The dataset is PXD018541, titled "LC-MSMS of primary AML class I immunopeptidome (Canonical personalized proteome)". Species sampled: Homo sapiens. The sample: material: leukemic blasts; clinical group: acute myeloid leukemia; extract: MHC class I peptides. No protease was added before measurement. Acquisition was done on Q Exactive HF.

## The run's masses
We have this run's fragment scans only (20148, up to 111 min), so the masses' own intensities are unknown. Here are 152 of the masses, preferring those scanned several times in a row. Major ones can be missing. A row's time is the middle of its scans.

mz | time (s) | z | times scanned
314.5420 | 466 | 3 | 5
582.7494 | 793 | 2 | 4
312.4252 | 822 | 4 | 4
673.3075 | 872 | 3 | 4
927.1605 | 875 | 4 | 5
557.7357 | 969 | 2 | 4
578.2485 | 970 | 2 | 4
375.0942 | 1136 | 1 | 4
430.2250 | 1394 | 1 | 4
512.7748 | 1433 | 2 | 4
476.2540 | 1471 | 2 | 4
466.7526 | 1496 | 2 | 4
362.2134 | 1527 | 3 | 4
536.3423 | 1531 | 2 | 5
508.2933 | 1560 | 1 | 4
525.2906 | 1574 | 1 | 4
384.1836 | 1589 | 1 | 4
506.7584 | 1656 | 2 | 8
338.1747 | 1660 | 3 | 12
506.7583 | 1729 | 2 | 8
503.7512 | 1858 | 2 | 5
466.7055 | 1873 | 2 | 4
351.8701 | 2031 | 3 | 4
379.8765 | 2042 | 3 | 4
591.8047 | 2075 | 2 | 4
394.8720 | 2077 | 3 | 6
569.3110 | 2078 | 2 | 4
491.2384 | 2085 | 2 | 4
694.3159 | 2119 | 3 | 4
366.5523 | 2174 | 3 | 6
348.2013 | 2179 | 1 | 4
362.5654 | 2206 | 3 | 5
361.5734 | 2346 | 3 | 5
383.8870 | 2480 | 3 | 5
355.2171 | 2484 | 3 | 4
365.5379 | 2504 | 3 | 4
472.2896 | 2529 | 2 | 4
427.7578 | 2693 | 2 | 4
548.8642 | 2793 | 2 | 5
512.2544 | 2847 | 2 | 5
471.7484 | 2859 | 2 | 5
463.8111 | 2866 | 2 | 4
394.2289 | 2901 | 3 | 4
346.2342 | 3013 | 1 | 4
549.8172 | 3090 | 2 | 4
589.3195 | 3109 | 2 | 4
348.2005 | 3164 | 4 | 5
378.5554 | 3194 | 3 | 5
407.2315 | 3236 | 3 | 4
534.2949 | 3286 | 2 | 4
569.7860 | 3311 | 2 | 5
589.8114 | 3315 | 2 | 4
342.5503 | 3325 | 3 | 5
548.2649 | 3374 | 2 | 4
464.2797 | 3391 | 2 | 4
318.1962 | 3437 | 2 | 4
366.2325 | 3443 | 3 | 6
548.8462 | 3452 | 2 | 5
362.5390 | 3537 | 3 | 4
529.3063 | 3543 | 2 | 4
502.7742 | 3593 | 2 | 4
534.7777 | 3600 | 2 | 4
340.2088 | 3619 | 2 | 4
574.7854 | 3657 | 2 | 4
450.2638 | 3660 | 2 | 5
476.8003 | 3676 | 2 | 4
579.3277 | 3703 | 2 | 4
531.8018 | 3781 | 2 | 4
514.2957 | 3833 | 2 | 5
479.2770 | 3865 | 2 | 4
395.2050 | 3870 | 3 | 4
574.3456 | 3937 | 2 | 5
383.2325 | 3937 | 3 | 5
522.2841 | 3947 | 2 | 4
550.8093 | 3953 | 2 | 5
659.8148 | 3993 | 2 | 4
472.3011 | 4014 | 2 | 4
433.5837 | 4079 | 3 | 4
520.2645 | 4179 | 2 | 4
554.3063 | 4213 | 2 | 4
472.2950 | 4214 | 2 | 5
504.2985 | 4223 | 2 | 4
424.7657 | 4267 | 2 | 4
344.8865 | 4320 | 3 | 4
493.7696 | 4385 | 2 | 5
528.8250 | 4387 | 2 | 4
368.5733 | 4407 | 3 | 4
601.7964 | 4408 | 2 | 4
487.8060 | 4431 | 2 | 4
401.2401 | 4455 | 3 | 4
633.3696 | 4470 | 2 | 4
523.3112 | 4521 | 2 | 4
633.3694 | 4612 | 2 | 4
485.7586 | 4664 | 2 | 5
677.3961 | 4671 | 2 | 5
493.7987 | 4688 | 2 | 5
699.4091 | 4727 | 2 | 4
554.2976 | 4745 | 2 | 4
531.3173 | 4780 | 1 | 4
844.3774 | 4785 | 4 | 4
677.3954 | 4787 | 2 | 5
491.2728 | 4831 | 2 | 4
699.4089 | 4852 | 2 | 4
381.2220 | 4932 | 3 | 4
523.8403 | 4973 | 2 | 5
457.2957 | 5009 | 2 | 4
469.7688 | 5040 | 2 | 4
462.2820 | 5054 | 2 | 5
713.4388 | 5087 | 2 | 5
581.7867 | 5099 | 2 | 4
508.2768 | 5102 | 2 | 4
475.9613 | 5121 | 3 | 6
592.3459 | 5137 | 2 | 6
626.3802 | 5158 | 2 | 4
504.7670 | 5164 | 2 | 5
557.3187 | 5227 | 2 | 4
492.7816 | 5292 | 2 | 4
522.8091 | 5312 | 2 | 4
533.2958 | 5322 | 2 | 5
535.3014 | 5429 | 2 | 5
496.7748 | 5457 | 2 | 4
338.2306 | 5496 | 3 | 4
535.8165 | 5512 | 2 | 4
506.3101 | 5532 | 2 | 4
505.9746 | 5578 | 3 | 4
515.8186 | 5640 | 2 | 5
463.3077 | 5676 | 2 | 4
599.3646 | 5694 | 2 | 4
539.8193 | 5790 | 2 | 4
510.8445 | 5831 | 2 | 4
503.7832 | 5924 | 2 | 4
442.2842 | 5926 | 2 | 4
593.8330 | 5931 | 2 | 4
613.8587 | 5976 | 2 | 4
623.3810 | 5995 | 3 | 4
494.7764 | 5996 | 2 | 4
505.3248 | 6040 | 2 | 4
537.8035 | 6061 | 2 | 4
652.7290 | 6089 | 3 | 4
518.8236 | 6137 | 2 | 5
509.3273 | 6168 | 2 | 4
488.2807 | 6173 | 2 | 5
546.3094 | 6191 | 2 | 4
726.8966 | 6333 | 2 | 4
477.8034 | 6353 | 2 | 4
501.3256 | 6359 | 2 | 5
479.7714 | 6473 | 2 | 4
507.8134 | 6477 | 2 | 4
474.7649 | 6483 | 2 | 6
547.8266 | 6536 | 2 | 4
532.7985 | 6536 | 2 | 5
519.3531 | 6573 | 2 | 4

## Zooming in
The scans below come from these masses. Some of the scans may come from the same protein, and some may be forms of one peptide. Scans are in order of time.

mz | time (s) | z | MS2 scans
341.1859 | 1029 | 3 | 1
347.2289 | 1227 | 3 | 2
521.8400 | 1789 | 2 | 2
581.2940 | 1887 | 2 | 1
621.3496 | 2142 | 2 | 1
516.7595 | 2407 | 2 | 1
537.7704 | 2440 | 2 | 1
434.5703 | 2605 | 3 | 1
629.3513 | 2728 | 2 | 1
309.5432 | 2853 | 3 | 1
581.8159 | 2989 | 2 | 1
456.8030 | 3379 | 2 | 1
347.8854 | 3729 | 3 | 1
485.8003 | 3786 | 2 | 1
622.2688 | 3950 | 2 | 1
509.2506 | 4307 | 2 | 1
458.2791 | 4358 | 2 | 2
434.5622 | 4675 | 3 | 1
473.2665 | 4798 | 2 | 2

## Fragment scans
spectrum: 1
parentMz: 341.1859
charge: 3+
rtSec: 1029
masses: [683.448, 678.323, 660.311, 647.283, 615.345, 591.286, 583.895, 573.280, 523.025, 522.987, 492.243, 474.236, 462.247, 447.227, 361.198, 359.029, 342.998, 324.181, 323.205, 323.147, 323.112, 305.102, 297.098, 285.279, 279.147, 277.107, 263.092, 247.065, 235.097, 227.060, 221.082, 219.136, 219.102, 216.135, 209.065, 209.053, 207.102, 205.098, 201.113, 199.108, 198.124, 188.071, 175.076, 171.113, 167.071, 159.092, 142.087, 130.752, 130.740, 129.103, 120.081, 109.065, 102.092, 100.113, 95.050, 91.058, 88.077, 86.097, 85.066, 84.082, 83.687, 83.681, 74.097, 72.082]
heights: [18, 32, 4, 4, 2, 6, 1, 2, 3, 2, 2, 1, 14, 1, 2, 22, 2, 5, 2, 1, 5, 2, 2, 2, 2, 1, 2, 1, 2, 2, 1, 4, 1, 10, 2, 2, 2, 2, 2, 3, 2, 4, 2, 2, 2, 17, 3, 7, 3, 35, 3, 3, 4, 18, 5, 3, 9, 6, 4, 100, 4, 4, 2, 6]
Best hit: KSKSETRW
Confidence: confident
Protein: Protein PRRC2C (PRRC2C, Q9Y520)
Ion assignments: immonium K-17 84.08, y5 678.32, immonium W 159.09, y3 462.25, b2 216.14, y4 591.29, y5-18 660.31, b2-17 199.11, y1 205.10, y4-18 573.28, y2 361.20, b2-18 198.12, y7^2 447.23

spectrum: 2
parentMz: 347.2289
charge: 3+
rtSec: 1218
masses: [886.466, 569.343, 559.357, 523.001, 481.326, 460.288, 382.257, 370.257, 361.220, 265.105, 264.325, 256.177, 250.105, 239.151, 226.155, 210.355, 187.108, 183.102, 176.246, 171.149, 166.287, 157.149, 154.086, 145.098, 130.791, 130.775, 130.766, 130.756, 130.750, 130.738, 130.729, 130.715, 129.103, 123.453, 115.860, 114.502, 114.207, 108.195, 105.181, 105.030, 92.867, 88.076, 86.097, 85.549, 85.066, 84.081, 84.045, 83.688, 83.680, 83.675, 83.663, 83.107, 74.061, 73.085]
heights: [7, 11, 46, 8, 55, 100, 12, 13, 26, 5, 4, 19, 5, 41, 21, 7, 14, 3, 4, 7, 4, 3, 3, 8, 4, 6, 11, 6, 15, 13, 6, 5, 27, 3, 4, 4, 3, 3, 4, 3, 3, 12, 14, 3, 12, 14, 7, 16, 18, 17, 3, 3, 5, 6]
Best hit: VRPKVVRSV
Confidence: confident
Protein: DNA replication licensing factor MCM3 (MCM3, P25205)
Ion assignments: y4 460.29, b4 481.33, y5 559.36, b2-17 239.15, y3 361.22, internal-PK 226.16, b2 256.18, y2-18 187.11, immonium K-17 84.08, internal-RPK 382.26

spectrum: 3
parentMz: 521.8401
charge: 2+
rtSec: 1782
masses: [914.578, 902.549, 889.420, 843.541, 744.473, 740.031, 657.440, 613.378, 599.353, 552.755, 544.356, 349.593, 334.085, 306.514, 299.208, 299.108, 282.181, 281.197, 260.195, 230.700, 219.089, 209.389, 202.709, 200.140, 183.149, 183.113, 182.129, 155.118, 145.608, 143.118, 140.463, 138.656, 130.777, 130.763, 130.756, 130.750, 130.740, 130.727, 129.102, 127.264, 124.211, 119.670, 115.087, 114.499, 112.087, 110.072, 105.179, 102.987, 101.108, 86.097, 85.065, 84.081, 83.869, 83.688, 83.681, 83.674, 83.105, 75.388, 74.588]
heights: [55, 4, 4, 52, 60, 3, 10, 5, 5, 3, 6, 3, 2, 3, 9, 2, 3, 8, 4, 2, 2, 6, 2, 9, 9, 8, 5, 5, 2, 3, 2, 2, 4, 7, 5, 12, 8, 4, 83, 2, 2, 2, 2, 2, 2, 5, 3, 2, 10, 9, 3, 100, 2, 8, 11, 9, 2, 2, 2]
Best hit: KAVSLQRKL
Confidence: confident
Protein: Zinc finger protein 638 (ZNF638, Q14966)
Ion assignments: immonium K-17 84.08, y6 744.47, y8 914.58, y7 843.54, y5 657.44, a1 101.11, b3 299.21, immonium L/I 86.10, b2 200.14, b2-17 183.11, b3-18 281.20, y4 544.36, b2-18 182.13, y2 260.20, b3-17 282.18, immonium R-17 112.09

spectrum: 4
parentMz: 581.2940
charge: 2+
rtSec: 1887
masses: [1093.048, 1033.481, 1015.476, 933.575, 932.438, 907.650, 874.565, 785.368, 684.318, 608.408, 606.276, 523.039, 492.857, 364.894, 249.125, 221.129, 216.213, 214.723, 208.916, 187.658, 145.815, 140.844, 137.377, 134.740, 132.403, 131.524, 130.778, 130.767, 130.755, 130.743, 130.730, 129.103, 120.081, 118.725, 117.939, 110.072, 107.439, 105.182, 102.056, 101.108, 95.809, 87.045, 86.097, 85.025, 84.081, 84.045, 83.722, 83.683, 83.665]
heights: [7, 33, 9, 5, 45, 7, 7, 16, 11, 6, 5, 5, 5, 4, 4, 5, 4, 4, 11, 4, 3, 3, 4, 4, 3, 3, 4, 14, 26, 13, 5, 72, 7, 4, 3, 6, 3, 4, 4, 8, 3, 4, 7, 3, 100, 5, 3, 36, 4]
Best hit: KTFTGHREW
Confidence: confident
Protein: Platelet-activating factor acetylhydrolase IB subunit beta (PAFAH1B1, P43034)
Ion assignments: immonium K-17 84.08, y7 932.44, y8 1033.48, y6 785.37, y5 684.32, y8-18 1015.48, a1 101.11, immonium F 120.08, immonium H 110.07, immonium E-18 84.05, immonium E 102.06

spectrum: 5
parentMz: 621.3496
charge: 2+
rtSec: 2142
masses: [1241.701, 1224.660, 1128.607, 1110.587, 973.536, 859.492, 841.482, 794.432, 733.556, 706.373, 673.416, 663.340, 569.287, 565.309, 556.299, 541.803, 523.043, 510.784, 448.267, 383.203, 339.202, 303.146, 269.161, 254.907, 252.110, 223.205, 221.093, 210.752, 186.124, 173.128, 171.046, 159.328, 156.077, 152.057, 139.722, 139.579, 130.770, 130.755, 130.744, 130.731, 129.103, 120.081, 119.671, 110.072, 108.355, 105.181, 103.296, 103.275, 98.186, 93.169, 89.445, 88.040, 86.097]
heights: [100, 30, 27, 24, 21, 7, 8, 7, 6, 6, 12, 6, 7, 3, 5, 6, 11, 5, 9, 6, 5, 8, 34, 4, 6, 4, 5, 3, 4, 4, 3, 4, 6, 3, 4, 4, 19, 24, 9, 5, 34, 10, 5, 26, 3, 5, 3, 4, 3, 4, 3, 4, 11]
Best hit: YRKPKWNHL
Confidence: confident
Protein: Acyl-CoA 6-desaturase (FADS2, O95864)
Ion assignments: y2 269.16, immonium H 110.07, b8 1110.59, b7 973.54, b5 673.42, immonium L/I 86.10, b3 448.27, b6-18 841.48, b2-17 303.15, b6 859.49, y6 794.43, y4 569.29, y3 383.20, internal-PKWNH 663.34

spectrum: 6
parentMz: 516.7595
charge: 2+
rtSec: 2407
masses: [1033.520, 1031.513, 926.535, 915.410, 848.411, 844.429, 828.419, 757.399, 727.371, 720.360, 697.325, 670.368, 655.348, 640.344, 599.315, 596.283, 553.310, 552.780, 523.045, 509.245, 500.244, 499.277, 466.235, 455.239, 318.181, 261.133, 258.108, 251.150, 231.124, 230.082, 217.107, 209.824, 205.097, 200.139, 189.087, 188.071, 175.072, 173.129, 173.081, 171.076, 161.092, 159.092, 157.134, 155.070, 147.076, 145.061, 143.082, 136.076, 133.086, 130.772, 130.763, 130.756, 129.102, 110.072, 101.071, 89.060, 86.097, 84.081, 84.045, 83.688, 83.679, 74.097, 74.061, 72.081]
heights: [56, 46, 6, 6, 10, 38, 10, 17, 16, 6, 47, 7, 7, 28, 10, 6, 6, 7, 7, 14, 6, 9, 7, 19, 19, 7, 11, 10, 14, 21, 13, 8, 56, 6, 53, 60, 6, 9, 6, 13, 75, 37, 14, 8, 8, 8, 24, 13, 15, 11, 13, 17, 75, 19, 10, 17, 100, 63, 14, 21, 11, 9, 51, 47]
Best hit: TSSSSKHLW
Confidence: confident
Protein: Interleukin-1 receptor-associated kinase 3 (IRAK3, Q9Y616)
Ion assignments: immonium L/I 86.10, a2 161.09, immonium K-17 84.08, y1 205.10, b2 189.09, a1 74.06, b7-18 697.33, y7 844.43, immonium W 159.09, y3 455.24, immonium H 110.07, y2 318.18, y6 757.40, b2-18 171.08, b3-18 258.11, internal-HL 251.15, b8 828.42, internal-SS-28 147.08, y5 670.37, y8^2 466.24, internal-SS 175.07

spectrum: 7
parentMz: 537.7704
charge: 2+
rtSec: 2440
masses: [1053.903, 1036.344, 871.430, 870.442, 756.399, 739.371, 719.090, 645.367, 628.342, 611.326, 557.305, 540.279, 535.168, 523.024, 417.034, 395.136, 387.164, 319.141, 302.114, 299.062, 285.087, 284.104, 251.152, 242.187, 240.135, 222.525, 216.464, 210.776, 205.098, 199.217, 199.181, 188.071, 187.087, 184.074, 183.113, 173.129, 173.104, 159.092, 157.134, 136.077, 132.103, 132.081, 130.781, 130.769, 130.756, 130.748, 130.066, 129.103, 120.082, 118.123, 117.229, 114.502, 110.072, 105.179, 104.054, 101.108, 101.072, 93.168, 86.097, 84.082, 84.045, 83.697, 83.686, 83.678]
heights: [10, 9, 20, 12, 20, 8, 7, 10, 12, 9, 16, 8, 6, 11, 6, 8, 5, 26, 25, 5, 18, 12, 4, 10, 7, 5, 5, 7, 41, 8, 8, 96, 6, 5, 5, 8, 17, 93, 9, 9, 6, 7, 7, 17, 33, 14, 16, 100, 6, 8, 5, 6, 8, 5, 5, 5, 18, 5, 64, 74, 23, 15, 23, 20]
Best hit: KLSNNAQNW
Confidence: confident
Protein: Bifunctional 3'-phosphoadenosine 5'-phosphosulfate synthase 1 (PAPSS1, O43252)
Ion assignments: immonium W 159.09, immonium K-17 84.08, immonium L/I 86.10, y1 205.10, y2 319.14, y2-17 302.11, immonium Q-17 84.05, b7 756.40, immonium Q 101.07, b5 557.31, b8 870.44, b6 628.34, b2 242.19, b7-17 739.37, b5-17 540.28, y1-18 187.09, internal-SNNA 387.16, a1 101.11

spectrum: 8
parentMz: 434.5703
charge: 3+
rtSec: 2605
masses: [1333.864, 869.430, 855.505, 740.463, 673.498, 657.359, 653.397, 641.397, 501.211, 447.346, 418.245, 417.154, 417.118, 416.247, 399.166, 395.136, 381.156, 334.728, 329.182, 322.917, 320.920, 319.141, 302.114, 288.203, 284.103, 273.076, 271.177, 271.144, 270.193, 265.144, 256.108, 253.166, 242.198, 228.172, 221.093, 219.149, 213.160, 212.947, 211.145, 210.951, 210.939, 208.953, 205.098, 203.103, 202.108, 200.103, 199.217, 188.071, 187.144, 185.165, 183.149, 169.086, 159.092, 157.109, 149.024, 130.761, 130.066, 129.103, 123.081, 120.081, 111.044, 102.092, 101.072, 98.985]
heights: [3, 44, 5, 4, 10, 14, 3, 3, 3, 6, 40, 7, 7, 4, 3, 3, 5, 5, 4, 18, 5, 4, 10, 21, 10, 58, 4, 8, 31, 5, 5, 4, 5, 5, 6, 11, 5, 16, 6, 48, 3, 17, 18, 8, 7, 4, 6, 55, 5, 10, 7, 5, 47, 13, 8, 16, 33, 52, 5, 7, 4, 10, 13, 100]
Compared with scan 7, this peptide measures about 227.16 Da heavier. Recurring here: that scan's y1 and y2. Moved by the same mass: that scan's b6 to 855.51 (b8 here).
Best hit: KVKLSNNAQNW
Confidence: fairly confident
Protein: Bifunctional 3'-phosphoadenosine 5'-phosphosulfate synthase 1 (PAPSS1, O43252)
Ion assignments: immonium W 159.09, y1 205.10, immonium Q 101.07, y2-17 302.11, b2-17 211.15, b8 855.51, b2 228.17, y2 319.14, b6-17 653.40, y4-17 501.21

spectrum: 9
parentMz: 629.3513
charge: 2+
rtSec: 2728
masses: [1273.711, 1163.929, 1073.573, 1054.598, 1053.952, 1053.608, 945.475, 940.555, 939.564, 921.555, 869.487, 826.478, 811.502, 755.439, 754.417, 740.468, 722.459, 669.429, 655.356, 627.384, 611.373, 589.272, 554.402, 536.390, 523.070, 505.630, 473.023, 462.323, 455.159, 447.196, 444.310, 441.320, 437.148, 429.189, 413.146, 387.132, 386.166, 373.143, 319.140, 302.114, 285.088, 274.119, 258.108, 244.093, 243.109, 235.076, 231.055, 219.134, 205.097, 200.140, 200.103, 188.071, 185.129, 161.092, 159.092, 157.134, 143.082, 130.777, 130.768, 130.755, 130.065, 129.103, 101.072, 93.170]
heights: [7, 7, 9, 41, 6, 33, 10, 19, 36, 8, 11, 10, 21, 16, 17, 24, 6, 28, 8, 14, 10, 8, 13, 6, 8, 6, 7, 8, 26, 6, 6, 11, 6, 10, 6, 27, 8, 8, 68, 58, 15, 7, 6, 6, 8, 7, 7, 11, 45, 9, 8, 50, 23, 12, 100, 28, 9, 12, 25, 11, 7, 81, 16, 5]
Best hit: IAKKIDAAQNW
Confidence: confident
Protein: Vinculin (VCL, P18206)
Ion assignments: immonium W 159.09, y2 319.14, y2-17 302.11, y1 205.10, b9 939.56, b10 1053.61, a2 157.13, b6 669.43, b7 740.47, b2 185.13, b8 811.50, immonium Q 101.07, b5 554.40, b4 441.32, y3-18 429.19, y8 945.48, y9 1073.57, internal-AA 143.08, internal-AK 200.14, internal-AQ 200.10, b9-18 921.56, internal-DAAQ 386.17, internal-QN 243.11, y5 589.27, y3 447.20, internal-DAA 258.11, b7-18 722.46, b5-18 536.39

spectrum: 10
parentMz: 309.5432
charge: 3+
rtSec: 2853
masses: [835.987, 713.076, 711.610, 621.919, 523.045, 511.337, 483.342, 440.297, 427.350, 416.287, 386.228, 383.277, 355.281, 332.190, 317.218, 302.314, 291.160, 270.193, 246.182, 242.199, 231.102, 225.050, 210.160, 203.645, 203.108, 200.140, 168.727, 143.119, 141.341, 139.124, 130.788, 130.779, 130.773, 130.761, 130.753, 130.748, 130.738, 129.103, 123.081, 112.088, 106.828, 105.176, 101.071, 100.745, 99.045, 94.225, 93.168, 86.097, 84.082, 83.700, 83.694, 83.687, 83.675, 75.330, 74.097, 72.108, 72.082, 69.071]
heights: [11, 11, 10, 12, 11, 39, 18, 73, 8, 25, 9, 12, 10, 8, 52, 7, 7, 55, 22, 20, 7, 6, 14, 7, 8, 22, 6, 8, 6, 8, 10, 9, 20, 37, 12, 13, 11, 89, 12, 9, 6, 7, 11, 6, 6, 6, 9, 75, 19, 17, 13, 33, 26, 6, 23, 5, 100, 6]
Best hit: RILGAVAKV
Confidence: confident
Protein: Vinculin (VCL, P18206)
Ion assignments: immonium V 72.08, immonium L/I 86.10, b4 440.30, b2 270.19, y3 317.22, b5 511.34, y4 416.29, internal-AK 200.14, y2 246.18, a2 242.20, immonium K-17 84.08, a5 483.34, b3 383.28, a3 355.28, immonium R-17 112.09

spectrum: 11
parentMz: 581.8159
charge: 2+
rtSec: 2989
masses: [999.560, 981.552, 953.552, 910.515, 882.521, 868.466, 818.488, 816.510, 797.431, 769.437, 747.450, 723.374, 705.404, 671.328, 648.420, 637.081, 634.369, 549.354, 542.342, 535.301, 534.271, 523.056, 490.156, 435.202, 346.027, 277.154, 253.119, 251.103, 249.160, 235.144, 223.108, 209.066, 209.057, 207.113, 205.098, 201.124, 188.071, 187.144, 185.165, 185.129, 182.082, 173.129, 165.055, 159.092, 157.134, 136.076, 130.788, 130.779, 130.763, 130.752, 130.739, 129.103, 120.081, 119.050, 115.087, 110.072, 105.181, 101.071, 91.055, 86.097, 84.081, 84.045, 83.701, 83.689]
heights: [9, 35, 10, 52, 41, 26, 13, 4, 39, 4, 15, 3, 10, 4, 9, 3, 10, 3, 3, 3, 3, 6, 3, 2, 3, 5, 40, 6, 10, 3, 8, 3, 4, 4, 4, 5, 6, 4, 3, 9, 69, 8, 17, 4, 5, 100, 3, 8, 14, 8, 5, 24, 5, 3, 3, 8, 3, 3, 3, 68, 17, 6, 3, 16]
Best hit: YSKRVYIAY
Confidence: confident
Protein: Dolichyl-diphosphooligosaccharide--protein glycosyltransferase subunit STT3B (STT3B, Q8TCJ2)
Ion assignments: immonium Y 136.08, y1 182.08, immonium L/I 86.10, b7 910.52, a7 882.52, y2 253.12, b6 797.43, b8 981.55, immonium K-17 84.08, internal-YI-28 249.16, b5 634.37, a8 953.55, y8 999.56, internal-IA 185.13, a2 223.11, b2 251.10, internal-IA-28 157.13, internal-YI 277.15, a6 769.44, b4 535.30

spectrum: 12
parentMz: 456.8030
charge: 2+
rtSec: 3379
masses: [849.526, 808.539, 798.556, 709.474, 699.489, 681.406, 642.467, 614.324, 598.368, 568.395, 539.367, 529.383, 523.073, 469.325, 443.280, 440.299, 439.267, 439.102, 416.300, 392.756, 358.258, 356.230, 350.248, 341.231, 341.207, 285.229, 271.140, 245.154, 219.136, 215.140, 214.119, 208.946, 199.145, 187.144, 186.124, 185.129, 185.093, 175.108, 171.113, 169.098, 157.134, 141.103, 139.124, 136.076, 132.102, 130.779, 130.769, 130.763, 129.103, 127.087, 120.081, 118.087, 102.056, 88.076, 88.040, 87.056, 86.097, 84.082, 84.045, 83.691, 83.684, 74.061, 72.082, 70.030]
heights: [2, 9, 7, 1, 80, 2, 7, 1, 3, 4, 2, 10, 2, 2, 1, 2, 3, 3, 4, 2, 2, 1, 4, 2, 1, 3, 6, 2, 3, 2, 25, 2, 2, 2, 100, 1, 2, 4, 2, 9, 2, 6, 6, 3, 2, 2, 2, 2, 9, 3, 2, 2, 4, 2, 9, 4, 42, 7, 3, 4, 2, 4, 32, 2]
Best hit: NVGLIRKL
Confidence: confident
Protein: Interleukin-1 receptor-associated kinase 4 (IRAK4, Q9NWZ3)
Ion assignments: a2 186.12, y6 699.49, immonium L/I 86.10, immonium V 72.08, b2 214.12, y4 529.38, immonium K-17 84.08, y5 642.47, y7 798.56, b3 271.14, a1 87.06, y6^2 350.25, y3 416.30, internal-GLIR 440.30, internal-GL 171.11, y1 132.10

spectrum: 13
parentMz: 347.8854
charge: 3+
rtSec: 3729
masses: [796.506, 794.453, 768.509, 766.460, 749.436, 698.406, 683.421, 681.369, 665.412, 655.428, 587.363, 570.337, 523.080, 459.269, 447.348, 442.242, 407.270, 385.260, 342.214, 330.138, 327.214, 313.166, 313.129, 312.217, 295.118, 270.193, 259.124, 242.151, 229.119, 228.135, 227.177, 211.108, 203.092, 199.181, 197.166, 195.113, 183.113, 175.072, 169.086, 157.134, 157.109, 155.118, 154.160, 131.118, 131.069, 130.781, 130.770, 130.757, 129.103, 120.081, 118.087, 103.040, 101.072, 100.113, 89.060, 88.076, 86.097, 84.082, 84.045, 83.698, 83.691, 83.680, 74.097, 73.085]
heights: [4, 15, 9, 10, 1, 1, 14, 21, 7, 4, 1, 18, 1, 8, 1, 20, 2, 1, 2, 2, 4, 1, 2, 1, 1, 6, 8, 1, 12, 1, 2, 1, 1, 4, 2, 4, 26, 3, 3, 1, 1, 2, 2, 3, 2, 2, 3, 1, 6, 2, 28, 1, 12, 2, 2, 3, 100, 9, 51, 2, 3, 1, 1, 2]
Best hit: RLGDKILQV
Confidence: confident
Protein: ELAV-like protein 1 (ELAVL1, Q15717)
Ion assignments: immonium L/I 86.10, immonium Q-17 84.05, y1 118.09, b4 442.24, b5 570.34, b6 683.42, immonium Q 101.07, y2-17 229.12, immonium K-17 84.08, a7 768.51, b6-18 665.41, b2 270.19, b7 796.51, b3 327.21, internal-IL-28 199.18, a6 655.43, b6^2 342.21, internal-IL 227.18, y2-18 228.14, internal-LQ 242.15, y6-17 698.41

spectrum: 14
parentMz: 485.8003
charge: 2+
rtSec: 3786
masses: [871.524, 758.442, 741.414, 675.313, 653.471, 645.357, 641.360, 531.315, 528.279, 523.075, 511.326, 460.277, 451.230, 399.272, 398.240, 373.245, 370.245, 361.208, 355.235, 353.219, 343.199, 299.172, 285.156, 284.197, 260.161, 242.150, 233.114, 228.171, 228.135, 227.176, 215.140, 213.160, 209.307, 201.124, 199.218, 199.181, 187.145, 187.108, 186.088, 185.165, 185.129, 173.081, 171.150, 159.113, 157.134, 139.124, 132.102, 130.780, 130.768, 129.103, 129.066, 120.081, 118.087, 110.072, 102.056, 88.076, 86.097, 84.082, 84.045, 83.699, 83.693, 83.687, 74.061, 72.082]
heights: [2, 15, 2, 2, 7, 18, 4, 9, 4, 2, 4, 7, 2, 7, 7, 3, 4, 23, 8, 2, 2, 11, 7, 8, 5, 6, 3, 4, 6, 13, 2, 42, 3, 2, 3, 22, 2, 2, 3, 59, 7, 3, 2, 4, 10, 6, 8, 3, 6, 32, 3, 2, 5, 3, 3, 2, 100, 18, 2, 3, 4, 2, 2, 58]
Best hit: VLINAVKDV
Confidence: confident
Protein: Talin-1 (TLN1, Q9Y490)
Ion assignments: immonium L/I 86.10, a2 185.17, immonium V 72.08, b2 213.16, y3 361.21, internal-LI-28 199.18, immonium K-17 84.08, y6 645.36, y7 758.44, internal-LI 227.18, internal-INA 299.17, y5 531.32, internal-NAV 285.16, y4 460.28, internal-INAV 398.24, internal-IN 228.14, y1 118.09, internal-VK 228.17, b5 511.33, y2 233.11, internal-NA 186.09, y7-17 741.41, y8 871.52, y3-18 343.20

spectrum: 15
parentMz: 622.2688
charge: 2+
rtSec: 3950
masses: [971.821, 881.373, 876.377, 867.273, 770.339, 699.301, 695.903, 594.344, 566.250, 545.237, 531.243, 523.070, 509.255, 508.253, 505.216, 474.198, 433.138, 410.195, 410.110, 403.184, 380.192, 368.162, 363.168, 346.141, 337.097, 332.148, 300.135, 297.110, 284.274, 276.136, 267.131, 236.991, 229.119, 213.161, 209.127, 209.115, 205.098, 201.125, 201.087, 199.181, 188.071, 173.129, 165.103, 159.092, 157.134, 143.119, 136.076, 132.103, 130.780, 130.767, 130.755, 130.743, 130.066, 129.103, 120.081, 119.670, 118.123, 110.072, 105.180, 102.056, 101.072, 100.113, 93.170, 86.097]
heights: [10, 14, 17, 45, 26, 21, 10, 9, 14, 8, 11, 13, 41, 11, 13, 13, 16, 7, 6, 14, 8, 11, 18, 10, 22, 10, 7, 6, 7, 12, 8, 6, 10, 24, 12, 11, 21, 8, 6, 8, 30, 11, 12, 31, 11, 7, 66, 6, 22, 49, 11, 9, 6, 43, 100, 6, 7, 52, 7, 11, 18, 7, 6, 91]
Best hit: [Gln->pyro-Glu]-QSFQAGHHYW
Confidence: confident
Protein: E3 ubiquitin-protein ligase TRIM65 (TRIM65, Q6PJ69)
Ion assignments: immonium F 120.08, immonium Y 136.08, immonium H 110.07, immonium W 159.09, y6 770.34, y1 205.10, y5 699.30, immonium Q 101.07, internal-SFQ 363.17, b8 876.38, internal-AGHH 403.18, y7-17 881.37, b4 474.20, y3 505.22, y2 368.16, b3 346.14, internal-GHH 332.15, b5 545.24

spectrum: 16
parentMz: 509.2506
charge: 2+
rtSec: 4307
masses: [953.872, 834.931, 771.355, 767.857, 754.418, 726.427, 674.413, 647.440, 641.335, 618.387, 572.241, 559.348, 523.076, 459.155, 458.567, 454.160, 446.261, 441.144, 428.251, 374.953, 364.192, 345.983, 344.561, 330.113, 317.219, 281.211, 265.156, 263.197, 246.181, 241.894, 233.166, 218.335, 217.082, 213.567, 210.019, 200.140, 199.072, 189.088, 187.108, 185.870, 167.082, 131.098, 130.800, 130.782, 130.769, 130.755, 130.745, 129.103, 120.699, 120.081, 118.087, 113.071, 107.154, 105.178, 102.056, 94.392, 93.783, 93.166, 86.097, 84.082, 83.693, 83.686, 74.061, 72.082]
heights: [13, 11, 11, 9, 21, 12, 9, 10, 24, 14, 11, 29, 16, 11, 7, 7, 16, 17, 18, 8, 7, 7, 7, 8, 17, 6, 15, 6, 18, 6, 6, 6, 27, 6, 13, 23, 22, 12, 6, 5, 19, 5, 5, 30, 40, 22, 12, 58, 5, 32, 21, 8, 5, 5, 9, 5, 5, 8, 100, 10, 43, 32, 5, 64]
Best hit: [Gln->pyro-Glu]-QMSEIEAKV
Confidence: confident
Protein: Talin-1 (TLN1, Q9Y490)
Ion assignments: immonium L/I 86.10, immonium V 72.08, y5 559.35, y1 118.09, y4-18 428.25, y2 246.18, y3 317.22, b4-18 441.14, y4 446.26, b4 459.16, b5 572.24, immonium K-17 84.08, immonium E 102.06, b3 330.11

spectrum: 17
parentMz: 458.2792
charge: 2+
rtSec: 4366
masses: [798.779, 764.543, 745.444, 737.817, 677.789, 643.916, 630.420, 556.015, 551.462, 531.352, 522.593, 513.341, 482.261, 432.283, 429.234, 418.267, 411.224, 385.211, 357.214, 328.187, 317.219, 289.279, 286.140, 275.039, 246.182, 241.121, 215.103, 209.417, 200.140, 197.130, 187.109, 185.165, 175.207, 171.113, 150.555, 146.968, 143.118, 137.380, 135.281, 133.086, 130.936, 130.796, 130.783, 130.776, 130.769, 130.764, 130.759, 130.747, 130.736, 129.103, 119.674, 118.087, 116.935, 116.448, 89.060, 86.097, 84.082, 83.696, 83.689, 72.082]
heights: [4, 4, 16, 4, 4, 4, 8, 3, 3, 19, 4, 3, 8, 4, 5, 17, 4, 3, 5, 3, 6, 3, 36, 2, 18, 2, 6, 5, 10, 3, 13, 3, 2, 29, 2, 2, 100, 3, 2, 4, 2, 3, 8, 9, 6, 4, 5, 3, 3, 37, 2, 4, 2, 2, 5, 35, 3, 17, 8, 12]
Best hit: GLDVLTAKV
Confidence: confident
Protein: Vinculin (VCL, P18206)
Ion assignments: a2 143.12, b3 286.14, immonium L/I 86.10, b2 171.11, y5 531.35, y2 246.18, y4 418.27, y7 745.44, internal-DV-28 187.11, immonium V 72.08, internal-AK 200.14, y6 630.42, y3 317.22, internal-DV 215.10, a4 357.21, internal-DVLT 429.23, y1 118.09, y5-18 513.34, internal-LDV 328.19, immonium K-17 84.08, b4 385.21

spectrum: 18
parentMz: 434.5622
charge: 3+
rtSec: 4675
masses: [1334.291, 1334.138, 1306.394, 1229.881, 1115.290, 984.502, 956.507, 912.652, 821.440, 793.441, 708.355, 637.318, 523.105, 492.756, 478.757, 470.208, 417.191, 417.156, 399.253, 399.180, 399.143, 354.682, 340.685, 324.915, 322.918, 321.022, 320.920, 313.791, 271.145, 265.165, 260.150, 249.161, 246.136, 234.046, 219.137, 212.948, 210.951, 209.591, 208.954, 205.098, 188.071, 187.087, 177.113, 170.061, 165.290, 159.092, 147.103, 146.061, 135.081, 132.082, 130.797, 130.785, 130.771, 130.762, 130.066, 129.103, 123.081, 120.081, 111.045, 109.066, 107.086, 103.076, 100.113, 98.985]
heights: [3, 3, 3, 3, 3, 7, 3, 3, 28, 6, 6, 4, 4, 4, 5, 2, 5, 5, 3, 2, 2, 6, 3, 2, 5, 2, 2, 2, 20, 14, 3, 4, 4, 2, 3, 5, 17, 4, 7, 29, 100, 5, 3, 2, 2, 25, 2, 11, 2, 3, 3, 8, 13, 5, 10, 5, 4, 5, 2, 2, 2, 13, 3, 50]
Best hit: GSARQHALYIW
Confidence: confident
Protein: Retinoblastoma-binding protein 5 (RBBP5, Q15291)
Ion assignments: y1 205.10, b8 821.44, immonium W 159.09, b9 984.50, a8 793.44, b7^2 354.68, b7 708.36, y1-18 187.09, b6 637.32, b9^2 492.76, a9 956.51

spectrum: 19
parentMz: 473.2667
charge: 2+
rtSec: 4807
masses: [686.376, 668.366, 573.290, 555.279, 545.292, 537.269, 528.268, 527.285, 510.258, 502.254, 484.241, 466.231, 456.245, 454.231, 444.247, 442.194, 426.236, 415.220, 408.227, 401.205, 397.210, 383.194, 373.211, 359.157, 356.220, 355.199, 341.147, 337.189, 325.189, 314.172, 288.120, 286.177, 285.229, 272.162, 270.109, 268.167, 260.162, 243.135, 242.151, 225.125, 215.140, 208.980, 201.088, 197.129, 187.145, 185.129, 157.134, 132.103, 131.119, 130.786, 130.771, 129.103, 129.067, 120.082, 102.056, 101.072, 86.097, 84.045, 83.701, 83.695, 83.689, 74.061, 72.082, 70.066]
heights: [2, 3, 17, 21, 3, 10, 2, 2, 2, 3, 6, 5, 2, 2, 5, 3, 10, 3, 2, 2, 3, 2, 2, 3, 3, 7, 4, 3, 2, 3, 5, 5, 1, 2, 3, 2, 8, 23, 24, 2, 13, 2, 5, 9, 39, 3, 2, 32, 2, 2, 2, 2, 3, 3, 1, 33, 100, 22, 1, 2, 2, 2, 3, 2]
Best hit: TLAESALQL
Confidence: confident
Protein: Talin-1 (TLN1, Q9Y490)
Ion assignments: immonium L/I 86.10, a2 187.15, immonium Q 101.07, y1 132.10, y2-18 242.15, y2-17 243.14, immonium E-18 84.05, b6-18 555.28, b6 573.29, b2 215.14, b2-18 197.13, y2 260.16, b5-18 484.24, internal-AES 288.12, internal-AE 201.09, b3 286.18, b4 415.22, internal-LAE 314.17, internal-LA 185.13, internal-AESA 359.16, a6 545.29, b4-18 397.21, b5 502.25, b7-18 668.37, internal-AES-18 270.11, y3-17 356.22, internal-LAES 401.21, internal-SAL 272.16, internal-LA-28 157.13, b7 686.38, b3-18 268.17, a1 74.06, immonium E 102.06

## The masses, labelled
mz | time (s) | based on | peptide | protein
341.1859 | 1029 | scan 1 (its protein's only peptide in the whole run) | KSKSETRW | PRRC2C (rests on one peptide)
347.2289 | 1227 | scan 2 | VRPKVVRSV | MCM3
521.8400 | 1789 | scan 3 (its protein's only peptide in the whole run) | KAVSLQRKL | ZNF638 (rests on one peptide)
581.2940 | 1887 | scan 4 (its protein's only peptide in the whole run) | KTFTGHREW | PAFAH1B1 (rests on one peptide)
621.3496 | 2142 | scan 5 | YRKPKWNHL | FADS2
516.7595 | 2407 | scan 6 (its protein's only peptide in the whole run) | TSSSSKHLW | IRAK3 (rests on one peptide)
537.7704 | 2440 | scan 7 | KLSNNAQNW | PAPSS1
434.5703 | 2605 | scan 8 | KVKLSNNAQNW | PAPSS1
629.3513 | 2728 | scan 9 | IAKKIDAAQNW | VCL
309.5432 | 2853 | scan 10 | RILGAVAKV | VCL
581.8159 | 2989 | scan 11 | YSKRVYIAY | STT3B
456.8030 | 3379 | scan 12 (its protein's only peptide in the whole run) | NVGLIRKL | IRAK4 (rests on one peptide)
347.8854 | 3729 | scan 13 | RLGDKILQV | ELAVL1
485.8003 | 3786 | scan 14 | VLINAVKDV | TLN1
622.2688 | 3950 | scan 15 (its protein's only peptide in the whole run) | [Gln->pyro-Glu]-QSFQAGHHYW | TRIM65 (rests on one peptide)
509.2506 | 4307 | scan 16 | [Gln->pyro-Glu]-QMSEIEAKV | TLN1
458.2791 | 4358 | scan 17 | GLDVLTAKV | VCL
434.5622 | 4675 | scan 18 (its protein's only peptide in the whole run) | GSARQHALYIW | RBBP5 (rests on one peptide)
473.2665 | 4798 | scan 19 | TLAESALQL | TLN1

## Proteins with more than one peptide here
- Scans 7 and 8: 2 peptides of Bifunctional 3'-phosphoadenosine 5'-phosphosulfate synthase 1 (PAPSS1, O43252). These scans cover residues 10-20 of its 624 residues.
- Scans 9, 10 and 17: 3 peptides of Vinculin (VCL, P18206). These scans cover residues 359-367, 384-394 and 823-831 of its 1134 residues.
- Scans 14, 16 and 19: 3 peptides of Talin-1 (TLN1, Q9Y490). These scans cover residues 288-296, 1767-1775 and 2079-2087 of its 2541 residues.